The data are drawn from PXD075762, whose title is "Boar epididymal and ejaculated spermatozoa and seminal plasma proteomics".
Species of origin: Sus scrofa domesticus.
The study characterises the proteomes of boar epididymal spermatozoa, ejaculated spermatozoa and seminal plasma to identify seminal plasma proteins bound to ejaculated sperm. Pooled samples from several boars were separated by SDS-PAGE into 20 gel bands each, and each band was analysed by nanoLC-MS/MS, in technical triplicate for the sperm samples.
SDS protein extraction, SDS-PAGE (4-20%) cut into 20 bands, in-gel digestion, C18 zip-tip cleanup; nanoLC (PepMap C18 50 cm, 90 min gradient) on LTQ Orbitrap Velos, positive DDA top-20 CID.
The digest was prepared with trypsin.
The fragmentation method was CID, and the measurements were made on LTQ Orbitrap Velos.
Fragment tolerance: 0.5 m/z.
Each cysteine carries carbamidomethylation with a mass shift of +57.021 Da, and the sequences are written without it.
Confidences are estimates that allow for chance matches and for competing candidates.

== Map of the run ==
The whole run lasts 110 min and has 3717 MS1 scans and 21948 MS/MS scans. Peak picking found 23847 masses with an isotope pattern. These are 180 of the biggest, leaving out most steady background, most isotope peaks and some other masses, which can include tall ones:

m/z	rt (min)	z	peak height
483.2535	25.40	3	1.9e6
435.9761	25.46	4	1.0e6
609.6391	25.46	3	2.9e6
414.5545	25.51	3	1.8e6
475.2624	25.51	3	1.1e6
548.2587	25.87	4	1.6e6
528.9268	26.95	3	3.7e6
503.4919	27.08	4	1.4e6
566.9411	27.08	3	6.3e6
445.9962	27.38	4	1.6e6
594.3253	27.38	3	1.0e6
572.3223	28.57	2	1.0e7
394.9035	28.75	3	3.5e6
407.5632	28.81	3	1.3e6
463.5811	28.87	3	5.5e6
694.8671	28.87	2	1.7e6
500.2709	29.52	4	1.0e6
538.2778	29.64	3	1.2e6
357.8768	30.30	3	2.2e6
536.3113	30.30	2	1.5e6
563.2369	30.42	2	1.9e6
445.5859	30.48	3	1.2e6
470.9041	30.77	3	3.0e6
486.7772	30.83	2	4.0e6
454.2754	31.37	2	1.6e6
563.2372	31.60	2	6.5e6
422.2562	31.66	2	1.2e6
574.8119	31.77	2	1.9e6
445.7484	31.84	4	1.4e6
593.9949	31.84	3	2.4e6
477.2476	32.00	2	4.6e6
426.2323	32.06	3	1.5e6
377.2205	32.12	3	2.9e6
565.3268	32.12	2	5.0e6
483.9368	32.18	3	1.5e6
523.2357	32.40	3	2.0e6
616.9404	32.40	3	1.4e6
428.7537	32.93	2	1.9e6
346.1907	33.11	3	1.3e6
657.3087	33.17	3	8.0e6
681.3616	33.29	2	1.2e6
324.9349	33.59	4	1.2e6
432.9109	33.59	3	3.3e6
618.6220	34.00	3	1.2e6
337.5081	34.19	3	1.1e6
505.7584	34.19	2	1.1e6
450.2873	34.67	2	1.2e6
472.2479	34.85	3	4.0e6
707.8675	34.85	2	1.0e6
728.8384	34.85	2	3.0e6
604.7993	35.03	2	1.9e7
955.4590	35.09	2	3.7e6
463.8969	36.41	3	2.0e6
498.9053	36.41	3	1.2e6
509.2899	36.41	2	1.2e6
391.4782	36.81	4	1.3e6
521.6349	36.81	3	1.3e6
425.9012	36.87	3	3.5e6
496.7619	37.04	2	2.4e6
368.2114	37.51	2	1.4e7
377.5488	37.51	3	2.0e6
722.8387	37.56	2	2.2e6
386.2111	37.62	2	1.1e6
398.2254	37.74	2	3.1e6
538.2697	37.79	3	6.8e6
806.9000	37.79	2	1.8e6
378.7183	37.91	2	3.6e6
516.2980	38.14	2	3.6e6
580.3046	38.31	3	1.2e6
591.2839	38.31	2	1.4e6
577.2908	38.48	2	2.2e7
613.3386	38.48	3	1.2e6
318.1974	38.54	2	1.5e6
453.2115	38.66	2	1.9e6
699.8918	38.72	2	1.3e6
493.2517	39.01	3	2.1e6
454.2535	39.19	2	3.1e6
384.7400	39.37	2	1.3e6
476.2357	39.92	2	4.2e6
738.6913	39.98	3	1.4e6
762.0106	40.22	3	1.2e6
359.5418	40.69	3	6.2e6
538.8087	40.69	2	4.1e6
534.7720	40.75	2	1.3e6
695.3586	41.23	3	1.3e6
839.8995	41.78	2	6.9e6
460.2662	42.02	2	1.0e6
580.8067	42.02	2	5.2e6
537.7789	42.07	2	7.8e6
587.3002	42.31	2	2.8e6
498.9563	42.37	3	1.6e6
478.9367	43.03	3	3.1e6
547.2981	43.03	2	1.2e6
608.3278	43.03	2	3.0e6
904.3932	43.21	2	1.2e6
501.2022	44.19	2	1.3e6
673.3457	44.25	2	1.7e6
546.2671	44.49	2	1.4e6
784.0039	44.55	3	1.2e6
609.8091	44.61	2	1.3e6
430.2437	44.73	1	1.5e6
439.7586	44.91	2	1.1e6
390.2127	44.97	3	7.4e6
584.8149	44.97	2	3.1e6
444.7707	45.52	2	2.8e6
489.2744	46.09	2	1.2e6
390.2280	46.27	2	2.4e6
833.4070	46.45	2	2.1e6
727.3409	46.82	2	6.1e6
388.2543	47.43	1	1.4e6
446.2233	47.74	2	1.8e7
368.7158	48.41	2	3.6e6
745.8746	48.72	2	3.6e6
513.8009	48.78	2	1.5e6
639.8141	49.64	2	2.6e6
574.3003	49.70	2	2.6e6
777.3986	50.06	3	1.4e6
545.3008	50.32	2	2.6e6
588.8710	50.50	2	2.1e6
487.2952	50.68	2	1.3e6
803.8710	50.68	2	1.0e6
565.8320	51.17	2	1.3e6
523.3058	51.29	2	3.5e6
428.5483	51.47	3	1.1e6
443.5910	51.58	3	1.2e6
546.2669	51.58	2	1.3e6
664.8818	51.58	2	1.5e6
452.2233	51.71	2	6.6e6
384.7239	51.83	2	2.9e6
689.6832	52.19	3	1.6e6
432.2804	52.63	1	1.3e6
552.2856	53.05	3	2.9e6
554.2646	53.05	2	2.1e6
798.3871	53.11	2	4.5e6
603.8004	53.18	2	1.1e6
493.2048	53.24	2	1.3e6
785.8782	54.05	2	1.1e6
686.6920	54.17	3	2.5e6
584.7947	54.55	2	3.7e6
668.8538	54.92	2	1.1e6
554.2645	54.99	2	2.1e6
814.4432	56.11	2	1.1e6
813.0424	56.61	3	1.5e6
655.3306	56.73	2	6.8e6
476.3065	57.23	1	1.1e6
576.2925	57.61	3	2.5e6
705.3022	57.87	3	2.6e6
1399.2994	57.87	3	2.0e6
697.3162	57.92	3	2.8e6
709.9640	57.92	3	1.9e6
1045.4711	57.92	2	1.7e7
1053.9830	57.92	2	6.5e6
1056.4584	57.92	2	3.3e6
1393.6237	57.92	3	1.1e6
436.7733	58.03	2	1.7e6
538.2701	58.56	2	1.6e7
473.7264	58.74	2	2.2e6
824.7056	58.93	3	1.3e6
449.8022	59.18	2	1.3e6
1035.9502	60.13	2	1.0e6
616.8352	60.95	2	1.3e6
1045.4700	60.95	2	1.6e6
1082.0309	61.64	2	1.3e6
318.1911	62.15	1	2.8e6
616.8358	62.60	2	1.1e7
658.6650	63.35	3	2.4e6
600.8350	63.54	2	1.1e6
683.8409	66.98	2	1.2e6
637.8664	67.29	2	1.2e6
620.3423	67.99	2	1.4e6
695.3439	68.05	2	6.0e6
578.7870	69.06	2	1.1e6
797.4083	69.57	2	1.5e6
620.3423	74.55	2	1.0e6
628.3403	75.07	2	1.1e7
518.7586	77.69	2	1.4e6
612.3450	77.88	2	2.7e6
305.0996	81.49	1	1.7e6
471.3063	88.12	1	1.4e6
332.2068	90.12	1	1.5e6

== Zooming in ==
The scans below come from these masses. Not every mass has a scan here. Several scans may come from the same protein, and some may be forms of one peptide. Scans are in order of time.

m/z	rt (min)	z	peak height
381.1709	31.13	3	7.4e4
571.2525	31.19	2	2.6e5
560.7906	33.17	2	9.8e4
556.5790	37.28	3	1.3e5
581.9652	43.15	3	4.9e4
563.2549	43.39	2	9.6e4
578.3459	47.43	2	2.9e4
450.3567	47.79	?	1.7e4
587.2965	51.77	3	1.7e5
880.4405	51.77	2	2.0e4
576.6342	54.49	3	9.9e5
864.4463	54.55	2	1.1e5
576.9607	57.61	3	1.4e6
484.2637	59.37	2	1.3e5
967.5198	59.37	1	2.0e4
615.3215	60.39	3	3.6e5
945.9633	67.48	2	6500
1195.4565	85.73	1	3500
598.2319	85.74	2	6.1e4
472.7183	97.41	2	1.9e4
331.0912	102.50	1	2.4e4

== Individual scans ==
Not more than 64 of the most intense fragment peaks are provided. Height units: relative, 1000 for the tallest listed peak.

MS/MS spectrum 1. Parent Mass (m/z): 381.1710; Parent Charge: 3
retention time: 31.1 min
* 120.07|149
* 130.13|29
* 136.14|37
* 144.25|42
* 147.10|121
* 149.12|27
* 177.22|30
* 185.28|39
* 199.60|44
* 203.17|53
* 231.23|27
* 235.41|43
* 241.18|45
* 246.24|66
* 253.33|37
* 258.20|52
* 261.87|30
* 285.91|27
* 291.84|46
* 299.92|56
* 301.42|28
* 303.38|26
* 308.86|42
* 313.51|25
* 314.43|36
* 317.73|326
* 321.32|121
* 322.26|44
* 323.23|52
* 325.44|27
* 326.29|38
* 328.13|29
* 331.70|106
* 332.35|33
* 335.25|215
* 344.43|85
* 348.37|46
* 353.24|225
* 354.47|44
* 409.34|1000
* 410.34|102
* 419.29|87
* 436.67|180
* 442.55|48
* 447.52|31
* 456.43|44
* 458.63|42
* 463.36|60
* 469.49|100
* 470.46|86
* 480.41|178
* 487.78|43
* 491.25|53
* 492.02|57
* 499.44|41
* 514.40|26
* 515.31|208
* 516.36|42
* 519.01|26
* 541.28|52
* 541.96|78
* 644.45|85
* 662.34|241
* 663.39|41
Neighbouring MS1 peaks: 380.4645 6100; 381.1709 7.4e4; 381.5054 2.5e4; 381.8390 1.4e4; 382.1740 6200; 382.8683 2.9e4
Peak annotations:
120.07,immonium F
136.14,immonium Y
147.10,y1+
246.24,y2+
258.20,b4++
331.70,b5++
409.34,y3+
410.34,y3+ isotope
480.41,y4+
515.31,b4+
516.36,b4+ isotope
662.34,b5+
663.39,b5+ isotope
Candidate peptides: {"DHDM(ox)FAYVK": "secure, 98%"}
Source protein: NADH dehydrogenase [ubiquinone] 1 subunit C2 (NDUFC2, A0A4X1UCN9)

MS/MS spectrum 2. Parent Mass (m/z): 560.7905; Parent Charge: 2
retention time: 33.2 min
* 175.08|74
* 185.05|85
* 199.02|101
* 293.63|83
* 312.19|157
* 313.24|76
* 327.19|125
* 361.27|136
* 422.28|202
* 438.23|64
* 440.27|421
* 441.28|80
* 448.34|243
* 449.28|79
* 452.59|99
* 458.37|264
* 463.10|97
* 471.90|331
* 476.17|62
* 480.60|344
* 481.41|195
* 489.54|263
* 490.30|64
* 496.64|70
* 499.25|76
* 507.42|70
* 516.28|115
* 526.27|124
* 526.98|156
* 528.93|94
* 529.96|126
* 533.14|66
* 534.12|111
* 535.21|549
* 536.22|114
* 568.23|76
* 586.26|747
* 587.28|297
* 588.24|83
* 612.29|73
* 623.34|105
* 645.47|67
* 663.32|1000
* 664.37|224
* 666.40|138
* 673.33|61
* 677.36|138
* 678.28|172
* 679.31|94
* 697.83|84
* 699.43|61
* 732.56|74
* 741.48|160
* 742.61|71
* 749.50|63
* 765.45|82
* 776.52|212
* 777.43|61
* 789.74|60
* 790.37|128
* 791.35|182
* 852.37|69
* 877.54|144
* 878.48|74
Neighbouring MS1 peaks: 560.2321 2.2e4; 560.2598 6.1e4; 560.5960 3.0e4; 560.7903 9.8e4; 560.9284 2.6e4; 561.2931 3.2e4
Peak annotations:
175.08,y1+
327.19,b4-H2O+
361.27,y2+
440.27,b5-H2O+
441.28,b5-H2O+ isotope
448.34,y3+
449.28,y3+ isotope
458.37,b5+
535.21,y4+
536.22,y4+ isotope
586.26,b6+
587.28,b6+ isotope
663.32,y5+
664.37,y5+ isotope
673.33,b7+
732.56,a8+
776.52,y6+
777.43,y6+ isotope
877.54,y7+
878.48,y7+ isotope
Candidate peptides: {"AATTIQSSWR": "secure, 99%"}
Source protein: IQ domain-containing protein N (A0A8D0XMN2)

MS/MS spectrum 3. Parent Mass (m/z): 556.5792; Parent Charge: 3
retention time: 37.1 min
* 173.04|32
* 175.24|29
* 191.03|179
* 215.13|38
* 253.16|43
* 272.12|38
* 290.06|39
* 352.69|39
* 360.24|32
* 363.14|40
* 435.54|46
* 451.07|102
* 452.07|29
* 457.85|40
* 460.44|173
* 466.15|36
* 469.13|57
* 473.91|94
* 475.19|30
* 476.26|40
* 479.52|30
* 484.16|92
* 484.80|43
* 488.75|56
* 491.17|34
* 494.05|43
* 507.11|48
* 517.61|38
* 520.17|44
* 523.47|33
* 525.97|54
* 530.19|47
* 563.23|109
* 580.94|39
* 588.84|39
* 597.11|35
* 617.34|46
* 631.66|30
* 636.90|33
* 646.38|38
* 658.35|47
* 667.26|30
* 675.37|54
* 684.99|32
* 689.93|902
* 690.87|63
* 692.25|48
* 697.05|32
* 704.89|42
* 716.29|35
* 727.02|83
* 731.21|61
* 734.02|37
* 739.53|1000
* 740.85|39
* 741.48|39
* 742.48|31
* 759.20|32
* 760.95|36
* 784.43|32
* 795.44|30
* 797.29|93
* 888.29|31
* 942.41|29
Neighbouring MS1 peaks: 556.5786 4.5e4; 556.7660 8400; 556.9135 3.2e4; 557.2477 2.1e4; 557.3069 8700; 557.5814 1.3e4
Peak annotations:
191.03,y2+
272.12,y3-H2O+
290.06,y3+
460.44,b11+++
476.26,y4+
563.23,b4+
617.34,y11++
689.93,b11++
692.25,y6+
739.53,b12++
797.29,b13++
Candidate peptides: {"HHCQGKDLTDWVDG": "secure, 99%"}
Source protein: Sperm acrosome membrane-associated protein 3 (SPACA3, A0A8D0NQ40)

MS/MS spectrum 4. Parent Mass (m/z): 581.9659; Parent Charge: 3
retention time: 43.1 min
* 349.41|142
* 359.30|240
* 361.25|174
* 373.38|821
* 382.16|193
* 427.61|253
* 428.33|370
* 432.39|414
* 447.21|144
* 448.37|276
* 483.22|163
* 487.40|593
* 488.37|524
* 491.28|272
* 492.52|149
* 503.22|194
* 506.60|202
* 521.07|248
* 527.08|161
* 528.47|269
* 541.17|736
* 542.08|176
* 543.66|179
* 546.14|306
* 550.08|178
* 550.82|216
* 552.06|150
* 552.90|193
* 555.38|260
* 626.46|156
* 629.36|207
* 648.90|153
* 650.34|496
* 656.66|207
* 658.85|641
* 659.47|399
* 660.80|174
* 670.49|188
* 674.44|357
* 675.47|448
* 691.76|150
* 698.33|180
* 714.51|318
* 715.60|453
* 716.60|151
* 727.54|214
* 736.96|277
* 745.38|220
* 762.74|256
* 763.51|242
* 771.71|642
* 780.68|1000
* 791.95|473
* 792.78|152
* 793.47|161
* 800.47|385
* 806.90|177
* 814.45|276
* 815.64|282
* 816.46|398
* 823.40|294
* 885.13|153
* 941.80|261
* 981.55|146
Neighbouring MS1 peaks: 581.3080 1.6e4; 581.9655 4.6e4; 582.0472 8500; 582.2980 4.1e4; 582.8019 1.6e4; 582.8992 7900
Peak annotations:
361.25,y2+
428.33,b4+
432.39,y3+
491.28,b10++
546.14,y9++
658.85,y11++
745.38,y5-H2O+
780.68,y13++
981.55,b10+
Candidate peptides: {"IAQDPKGLGTW(ox)EAWR": "favoured, 65%", "IAQDPKGLGTWEAW(ox)R": "outside chance, 10%"}
Source protein: Sperm acrosome membrane-associated protein 3 (SPACA3, A0A8D0NQ40), if the peptide is right

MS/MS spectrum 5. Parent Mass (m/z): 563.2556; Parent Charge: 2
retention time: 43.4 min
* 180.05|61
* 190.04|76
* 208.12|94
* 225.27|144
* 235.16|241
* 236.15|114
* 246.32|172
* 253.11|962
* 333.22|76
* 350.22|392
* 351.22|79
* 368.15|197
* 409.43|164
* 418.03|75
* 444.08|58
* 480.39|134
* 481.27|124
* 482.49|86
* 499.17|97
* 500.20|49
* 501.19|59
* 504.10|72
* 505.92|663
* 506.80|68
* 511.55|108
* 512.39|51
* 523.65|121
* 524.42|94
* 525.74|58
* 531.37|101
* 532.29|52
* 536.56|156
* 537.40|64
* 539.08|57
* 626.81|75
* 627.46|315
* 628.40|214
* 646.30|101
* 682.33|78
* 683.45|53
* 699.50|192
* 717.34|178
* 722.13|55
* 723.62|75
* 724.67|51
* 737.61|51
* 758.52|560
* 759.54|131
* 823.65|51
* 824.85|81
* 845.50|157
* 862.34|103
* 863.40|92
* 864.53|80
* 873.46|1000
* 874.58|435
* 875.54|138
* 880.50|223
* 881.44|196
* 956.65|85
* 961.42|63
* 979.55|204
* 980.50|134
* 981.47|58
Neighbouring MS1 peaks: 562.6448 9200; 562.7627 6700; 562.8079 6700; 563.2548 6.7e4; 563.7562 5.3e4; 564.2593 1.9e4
Relative to scan 1, this peptide measures about 15.99 Da lighter. Shared peaks include scan 1's y2+, y3+ and y4+. Moved by the same mass: that scan's b4+ to 499.17, b5+ to 646.30.
Peak annotations:
225.27,a2+
235.16,b2-H2O+
246.32,y2+
253.11,b2+
350.22,b3-H2O+
368.15,b3+
409.43,y3+
480.39,y4+
499.17,b4+
505.92,y8++
627.46,y5+
646.30,b5+
717.34,b6+
758.52,y6+
759.54,y6+ isotope
862.34,b7-H2O+
873.46,y7+
874.58,y7+ isotope
880.50,b7+
961.42,b8-H2O+
979.55,b8+
980.50,b8+ isotope
Candidate peptides: {"DHDMFAYVK": "secure, 99%"}
Source protein: NADH dehydrogenase [ubiquinone] 1 subunit C2 (NDUFC2, A0A4X1UCN9)

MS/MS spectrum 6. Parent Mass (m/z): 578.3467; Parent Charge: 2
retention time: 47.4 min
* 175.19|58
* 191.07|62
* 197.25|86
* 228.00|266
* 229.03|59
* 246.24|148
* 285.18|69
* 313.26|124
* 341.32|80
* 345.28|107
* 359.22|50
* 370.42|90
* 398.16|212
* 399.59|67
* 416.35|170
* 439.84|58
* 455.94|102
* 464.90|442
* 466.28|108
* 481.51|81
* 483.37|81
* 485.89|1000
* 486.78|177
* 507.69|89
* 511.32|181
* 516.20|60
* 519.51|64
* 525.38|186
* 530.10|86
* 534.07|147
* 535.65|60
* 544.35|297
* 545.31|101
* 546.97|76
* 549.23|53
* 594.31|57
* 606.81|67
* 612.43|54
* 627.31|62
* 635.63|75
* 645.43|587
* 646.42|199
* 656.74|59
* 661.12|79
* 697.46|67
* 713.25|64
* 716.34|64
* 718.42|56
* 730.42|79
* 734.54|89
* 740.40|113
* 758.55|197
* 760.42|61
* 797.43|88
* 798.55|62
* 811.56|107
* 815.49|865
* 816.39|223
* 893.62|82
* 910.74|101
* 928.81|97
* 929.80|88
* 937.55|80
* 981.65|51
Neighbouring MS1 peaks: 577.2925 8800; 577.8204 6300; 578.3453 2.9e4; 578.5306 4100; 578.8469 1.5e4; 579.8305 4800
Peak annotations:
175.19,y1+
246.24,y2+
313.26,a4+
341.32,b4+
345.28,y3+
398.16,b5+
416.35,y4+
464.90,y9++
483.37,a6+
511.32,b6+
534.07,y11-H2O++
544.35,y5+
545.31,y5+ isotope
612.43,b7+
645.43,y6+
646.42,y6+ isotope
740.40,b8+
758.55,y7+
811.56,b9+
815.49,y8+
816.39,y8+ isotope
893.62,b10-NH3+
981.65,b11+
Candidate peptides: {"AGVIGLTQAVAR": "secure, 99%"}
Source protein: (3R)-3-hydroxyacyl-CoA dehydrogenase (HSD17B8, Q9XT00)

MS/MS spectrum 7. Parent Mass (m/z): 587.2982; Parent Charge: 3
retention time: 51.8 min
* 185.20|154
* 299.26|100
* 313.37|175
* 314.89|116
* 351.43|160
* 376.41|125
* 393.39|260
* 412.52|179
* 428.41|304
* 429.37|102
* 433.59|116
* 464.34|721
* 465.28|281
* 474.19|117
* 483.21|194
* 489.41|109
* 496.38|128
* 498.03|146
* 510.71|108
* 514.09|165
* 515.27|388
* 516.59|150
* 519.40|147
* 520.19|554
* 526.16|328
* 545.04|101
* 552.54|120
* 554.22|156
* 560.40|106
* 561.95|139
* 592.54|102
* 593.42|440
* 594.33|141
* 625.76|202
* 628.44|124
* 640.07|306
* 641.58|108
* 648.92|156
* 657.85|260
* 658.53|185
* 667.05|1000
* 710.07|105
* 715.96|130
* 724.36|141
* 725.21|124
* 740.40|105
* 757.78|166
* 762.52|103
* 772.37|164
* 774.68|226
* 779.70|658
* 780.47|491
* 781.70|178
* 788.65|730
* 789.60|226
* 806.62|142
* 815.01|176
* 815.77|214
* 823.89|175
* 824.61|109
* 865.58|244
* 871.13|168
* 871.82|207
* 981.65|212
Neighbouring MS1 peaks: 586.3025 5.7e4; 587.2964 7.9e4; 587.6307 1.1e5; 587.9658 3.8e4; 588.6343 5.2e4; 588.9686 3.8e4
Peak annotations:
185.20,b2+
313.37,b3+
393.39,y2+
412.52,b8++
428.41,b4+
429.37,b4+ isotope
464.34,y3+
465.28,y3+ isotope
526.16,y8++ or y13+++
593.42,y4+
594.33,y4+ isotope
640.07,b12-H2O++
648.92,b12++
667.05,y11++
762.52,y5-NH3+
779.70,y13-H2O++ or y5+
788.65,y13++
981.65,b10+
Candidate peptides: {"IAQDPKGLGTWEAW(diox)R": "probable, 85%"}
Source protein: Sperm acrosome membrane-associated protein 3 (SPACA3, A0A8D0NQ40)

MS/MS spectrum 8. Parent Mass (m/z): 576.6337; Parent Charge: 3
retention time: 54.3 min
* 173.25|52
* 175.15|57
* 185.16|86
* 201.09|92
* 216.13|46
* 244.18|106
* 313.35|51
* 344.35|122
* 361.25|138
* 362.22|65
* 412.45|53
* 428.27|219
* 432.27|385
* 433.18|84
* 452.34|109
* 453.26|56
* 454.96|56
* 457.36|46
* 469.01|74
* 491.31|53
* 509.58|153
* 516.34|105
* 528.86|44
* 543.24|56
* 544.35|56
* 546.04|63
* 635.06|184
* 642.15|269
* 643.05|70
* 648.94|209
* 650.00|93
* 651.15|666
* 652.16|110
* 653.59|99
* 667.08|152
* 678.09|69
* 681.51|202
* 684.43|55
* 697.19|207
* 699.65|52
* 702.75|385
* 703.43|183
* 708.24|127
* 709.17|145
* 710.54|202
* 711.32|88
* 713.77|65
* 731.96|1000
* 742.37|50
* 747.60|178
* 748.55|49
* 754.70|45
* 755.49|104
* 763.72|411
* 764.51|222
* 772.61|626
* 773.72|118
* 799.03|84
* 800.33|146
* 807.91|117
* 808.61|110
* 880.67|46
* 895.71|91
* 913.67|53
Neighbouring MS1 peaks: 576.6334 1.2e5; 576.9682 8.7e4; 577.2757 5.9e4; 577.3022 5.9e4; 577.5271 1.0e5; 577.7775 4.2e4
Relative to scan 7, the neutral mass is about 31.99 Da lighter. Shared peaks include scan 7's b2+, b3+, b4+, b8++ and b12++. Moved by the same mass, divided by the ion's charge: scan 7's y2+ to 361.25, y3+ to 432.27, y11++ to 651.15, y13++ to 772.61.
Peak annotations:
175.15,y1+
185.16,b2+
313.35,b3+
361.25,y2+
412.45,b8++
428.27,b4+
432.27,y3+
433.18,y3+ isotope
491.31,b10++
543.24,y4-H2O+
648.94,b12++
651.15,y11++
684.43,b13++
710.54,b7+
772.61,y13++
799.03,y14-H2O++
807.91,y14++
880.67,b9+
Candidate peptides: {"IAQDPKGLGTWEAWR": "secure, 99%"}
Source protein: Sperm acrosome membrane-associated protein 3 (SPACA3, A0A8D0NQ40)

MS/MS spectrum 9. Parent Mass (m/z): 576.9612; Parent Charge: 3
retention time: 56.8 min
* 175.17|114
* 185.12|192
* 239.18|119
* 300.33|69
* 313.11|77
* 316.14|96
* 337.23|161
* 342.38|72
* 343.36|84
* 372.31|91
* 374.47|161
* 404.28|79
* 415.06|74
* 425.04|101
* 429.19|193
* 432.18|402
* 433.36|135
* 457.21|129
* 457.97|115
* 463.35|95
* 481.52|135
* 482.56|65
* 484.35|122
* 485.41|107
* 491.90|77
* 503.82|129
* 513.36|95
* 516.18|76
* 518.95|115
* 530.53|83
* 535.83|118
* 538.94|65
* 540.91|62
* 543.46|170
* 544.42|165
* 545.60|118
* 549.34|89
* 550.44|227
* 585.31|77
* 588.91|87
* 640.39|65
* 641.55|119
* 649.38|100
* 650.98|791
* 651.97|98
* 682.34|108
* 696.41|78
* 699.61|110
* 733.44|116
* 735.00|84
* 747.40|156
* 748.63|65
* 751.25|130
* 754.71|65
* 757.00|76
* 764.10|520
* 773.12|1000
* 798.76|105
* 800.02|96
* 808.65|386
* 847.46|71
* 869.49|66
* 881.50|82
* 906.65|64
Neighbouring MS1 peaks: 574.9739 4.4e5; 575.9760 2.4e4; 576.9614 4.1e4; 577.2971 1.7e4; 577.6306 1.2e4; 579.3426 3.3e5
Compared with scan 8, this peptide measures about 0.98 Da heavier. Shared peaks include that scan's b2+, b12++, y1+, y3+ and y11++.
Peak annotations:
175.17,y1+
185.12,b2+
374.47,y5++
429.19,b4+
432.18,y3+
433.36,y3+ isotope
491.90,b10++
640.39,b12-H2O++
649.38,b12++
650.98,y11++
747.40,y5+
764.10,y13-H2O++
773.12,y13++
808.65,y14++
881.50,b9+
Candidate peptides: {"IAQ(deam)DPKGLGTWEAWR": "probable, 90%"}
Source protein: Sperm acrosome membrane-associated protein 3 (SPACA3, A0A8D0NQ40)

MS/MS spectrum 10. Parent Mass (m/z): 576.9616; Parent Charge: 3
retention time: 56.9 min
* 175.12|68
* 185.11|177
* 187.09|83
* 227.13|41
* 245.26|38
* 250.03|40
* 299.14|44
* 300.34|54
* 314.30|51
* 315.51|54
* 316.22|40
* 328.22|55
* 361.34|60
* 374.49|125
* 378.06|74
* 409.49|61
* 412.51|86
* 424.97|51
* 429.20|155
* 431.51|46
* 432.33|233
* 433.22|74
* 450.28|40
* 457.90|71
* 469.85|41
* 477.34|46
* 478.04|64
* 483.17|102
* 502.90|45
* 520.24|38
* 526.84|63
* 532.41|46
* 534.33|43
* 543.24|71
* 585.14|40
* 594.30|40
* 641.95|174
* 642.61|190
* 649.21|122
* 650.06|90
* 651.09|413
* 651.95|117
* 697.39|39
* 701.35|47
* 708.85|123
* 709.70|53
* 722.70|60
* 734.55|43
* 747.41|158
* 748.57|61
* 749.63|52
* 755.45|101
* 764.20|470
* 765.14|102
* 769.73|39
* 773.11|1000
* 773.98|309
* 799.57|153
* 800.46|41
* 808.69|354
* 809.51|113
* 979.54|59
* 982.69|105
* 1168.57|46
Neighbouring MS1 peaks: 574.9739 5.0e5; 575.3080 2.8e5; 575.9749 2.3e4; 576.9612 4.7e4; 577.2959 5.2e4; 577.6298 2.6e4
The same precursor as scan 9 and at about the same time. Recurring here: that scan's b12++, y1+, y3+, y5+, y5++, y11++, y13++ and y14++.
Peak annotations:
175.12,y1+
185.11,b2+
314.30,b3+
361.34,y2+
374.49,y5++
429.20,b4+
432.33,y3+
433.22,y3+ isotope
483.17,b10-H2O++ or b10-NH3++
543.24,y4-H2O+
585.14,b11++
641.95,y11-H2O++
649.21,b12++
651.09,y11++
708.85,y12++
747.41,y5+
748.57,y5+ isotope
764.20,y13-H2O++
773.11,y13++
799.57,y14-H2O++
808.69,y14++
982.69,b10+
1168.57,b11+
Candidate peptides: {"IAQ(deam)DPKGLGTWEAWR": "probable, 95%"}
Source protein: Sperm acrosome membrane-associated protein 3 (SPACA3, A0A8D0NQ40)

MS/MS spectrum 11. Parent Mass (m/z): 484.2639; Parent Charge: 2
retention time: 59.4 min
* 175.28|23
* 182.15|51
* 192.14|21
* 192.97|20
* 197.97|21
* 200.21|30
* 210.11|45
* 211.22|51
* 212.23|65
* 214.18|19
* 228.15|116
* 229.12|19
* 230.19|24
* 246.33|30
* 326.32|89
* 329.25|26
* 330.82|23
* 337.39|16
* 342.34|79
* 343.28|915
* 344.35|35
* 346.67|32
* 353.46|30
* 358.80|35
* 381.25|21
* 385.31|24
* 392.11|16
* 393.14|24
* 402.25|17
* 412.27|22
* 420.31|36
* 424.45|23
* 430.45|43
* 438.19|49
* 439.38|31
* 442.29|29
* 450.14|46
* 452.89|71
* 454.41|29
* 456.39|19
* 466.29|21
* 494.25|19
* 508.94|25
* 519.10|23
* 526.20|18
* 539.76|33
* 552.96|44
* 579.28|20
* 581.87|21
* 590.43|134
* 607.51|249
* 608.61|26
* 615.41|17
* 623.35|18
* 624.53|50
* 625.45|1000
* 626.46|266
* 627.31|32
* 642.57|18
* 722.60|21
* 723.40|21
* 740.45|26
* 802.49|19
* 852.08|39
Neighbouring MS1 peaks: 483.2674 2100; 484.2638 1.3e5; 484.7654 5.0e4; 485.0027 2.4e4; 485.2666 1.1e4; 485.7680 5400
Peak annotations:
200.21,a2+
211.22,b2-NH3+
228.15,b2+
246.33,y2+
326.32,y3-NH3+
342.34,b3+
343.28,y3+
442.29,y4+
607.51,b6-H2O+
608.61,b6-H2O+ isotope
625.45,b6+
626.46,y6+
627.31,y6+ isotope
740.45,y7+
Candidate peptides: {"NLNPSVPNL": "secure, 99%"}
Source protein: Sperm acrosome membrane-associated protein 3 (SPACA3, A0A8D0NQ40)

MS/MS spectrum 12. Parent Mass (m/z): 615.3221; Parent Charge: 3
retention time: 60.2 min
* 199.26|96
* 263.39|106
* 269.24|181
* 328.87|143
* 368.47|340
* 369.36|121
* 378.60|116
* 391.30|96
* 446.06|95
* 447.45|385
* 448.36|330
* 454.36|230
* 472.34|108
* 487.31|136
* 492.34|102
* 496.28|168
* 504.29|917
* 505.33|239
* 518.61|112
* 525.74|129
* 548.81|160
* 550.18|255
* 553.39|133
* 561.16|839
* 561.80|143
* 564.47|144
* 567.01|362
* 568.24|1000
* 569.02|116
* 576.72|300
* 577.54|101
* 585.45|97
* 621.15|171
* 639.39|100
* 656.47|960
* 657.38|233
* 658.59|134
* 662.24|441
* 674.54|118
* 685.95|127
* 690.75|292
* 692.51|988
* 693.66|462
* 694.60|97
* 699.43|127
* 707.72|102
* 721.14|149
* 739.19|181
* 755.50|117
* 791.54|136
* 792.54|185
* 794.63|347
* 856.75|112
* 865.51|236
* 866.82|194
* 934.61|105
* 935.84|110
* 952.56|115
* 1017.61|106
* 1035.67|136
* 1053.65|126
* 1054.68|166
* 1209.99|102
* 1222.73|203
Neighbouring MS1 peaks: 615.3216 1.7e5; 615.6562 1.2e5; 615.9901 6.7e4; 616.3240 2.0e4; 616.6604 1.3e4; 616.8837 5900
Peak annotations: no ion series assigned
Candidate peptides: not identified

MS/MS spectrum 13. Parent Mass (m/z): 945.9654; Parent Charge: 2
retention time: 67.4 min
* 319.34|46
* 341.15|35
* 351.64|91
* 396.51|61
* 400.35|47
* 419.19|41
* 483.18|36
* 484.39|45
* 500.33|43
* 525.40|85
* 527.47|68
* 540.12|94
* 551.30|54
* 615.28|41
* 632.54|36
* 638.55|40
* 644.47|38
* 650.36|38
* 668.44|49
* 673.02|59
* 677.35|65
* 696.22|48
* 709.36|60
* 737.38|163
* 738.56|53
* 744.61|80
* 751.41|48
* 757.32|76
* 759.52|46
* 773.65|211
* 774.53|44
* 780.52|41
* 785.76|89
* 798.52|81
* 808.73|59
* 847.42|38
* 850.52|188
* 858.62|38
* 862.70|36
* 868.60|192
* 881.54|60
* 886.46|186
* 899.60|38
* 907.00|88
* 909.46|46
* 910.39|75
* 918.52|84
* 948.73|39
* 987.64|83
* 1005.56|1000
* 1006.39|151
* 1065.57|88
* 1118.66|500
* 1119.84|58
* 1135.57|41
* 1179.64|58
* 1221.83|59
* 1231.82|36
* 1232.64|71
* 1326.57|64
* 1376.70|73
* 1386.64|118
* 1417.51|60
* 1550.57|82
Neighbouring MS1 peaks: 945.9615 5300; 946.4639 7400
Peak annotations:
632.54,a7+
709.36,y5+
773.65,b8+
774.53,b8+ isotope
780.52,y6+
868.60,b9-H2O+
886.46,b9+
987.64,y9-H2O+
1005.56,y9+
1006.39,y9+ isotope
1118.66,y10+
1119.84,y10+ isotope
1231.82,y11+
Candidate peptides: {"ASLTTDALLGPAAW(diox)DNSR": "favoured, 80%"}
Source protein: IQ domain-containing protein N (A0A8D0XMN2), if the peptide is right

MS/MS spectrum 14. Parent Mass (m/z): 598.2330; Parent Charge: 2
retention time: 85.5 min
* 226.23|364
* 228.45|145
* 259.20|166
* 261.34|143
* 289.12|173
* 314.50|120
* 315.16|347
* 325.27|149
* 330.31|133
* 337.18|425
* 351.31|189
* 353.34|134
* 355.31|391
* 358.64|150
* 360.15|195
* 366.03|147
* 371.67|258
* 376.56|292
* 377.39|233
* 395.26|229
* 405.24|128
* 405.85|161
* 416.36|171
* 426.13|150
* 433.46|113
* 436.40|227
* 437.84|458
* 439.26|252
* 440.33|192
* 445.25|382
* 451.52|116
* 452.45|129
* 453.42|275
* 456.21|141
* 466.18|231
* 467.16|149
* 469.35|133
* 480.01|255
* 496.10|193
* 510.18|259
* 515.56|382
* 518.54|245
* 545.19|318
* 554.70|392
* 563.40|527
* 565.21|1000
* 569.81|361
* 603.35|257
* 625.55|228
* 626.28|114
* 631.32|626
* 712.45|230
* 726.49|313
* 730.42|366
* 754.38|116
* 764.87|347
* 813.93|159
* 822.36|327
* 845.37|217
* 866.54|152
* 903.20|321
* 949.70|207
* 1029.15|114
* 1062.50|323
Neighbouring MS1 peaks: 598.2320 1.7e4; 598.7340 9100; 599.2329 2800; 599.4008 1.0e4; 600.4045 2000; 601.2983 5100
Peak annotations:
330.31,b3+
445.25,b4+
466.18,y4+
565.21,y5+
603.35,a5+
631.32,b5+
712.45,b6-H2O+
730.42,b6+
845.37,b7+
1062.50,b9+
Candidate peptides: {"DLTDWVDGCD": "secure, 99%"}
Source protein: Sperm acrosome membrane-associated protein 3 (SPACA3, A0A8D0NQ40)

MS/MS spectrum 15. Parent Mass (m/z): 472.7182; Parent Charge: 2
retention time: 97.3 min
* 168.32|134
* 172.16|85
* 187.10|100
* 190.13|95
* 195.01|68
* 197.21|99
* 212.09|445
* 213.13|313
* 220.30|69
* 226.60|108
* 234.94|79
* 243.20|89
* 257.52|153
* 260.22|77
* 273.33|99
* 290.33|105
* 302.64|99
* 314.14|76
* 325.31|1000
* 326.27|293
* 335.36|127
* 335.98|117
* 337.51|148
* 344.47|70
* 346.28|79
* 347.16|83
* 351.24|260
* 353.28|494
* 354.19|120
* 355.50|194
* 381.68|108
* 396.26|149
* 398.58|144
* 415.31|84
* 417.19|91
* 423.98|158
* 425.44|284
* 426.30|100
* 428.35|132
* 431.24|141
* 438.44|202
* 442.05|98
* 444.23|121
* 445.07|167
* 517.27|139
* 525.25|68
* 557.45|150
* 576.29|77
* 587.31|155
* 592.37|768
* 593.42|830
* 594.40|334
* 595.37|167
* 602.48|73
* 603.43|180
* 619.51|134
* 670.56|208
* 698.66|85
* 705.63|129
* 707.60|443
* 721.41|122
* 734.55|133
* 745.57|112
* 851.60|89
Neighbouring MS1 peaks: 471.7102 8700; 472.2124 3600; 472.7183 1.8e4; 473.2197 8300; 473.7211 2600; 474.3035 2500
Peak annotations: no ion series assigned
Candidate peptides: unassigned

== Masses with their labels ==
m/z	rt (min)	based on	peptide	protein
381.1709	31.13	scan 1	DHDM(ox)FAYVK	NDUFC2
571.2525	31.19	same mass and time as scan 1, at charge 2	DHDM(ox)FAYVK	NDUFC2
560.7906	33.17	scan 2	AATTIQSSWR	IQ domain-containing protein N (A0A8D0XMN2)
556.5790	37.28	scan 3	HHCQGKDLTDWVDG	SPACA3
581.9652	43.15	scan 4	IAQDPKGLGTW(ox)EAWR (uncertain)	SPACA3, if the peptide is right
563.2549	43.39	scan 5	DHDMFAYVK	NDUFC2
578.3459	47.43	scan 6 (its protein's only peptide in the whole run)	AGVIGLTQAVAR	HSD17B8 (rests on one peptide)
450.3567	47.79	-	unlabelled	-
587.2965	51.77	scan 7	IAQDPKGLGTWEAW(diox)R	SPACA3
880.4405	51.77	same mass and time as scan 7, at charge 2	IAQDPKGLGTWEAW(diox)R	SPACA3
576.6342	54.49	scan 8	IAQDPKGLGTWEAWR	SPACA3
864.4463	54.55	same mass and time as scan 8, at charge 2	IAQDPKGLGTWEAWR	SPACA3
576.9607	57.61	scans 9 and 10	IAQ(deam)DPKGLGTWEAWR	SPACA3
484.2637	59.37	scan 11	NLNPSVPNL	SPACA3
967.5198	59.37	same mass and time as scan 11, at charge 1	NLNPSVPNL	SPACA3
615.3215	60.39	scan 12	unlabelled	-
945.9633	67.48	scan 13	ASLTTDALLGPAAW(diox)DNSR (uncertain)	IQ domain-containing protein N (A0A8D0XMN2), if the peptide is right
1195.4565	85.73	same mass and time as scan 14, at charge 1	DLTDWVDGCD	SPACA3
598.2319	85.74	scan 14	DLTDWVDGCD	SPACA3
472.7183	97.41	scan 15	unlabelled	-
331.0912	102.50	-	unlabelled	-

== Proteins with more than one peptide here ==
- Scans 3, 7, 8, 9, 10, 11 and 14: 4 peptides of Sperm acrosome membrane-associated protein 3 (SPACA3, A0A8D0NQ40). These scans cover residues 101-109 and 132-162 of its 163 residues. Scan 4 may belong here too.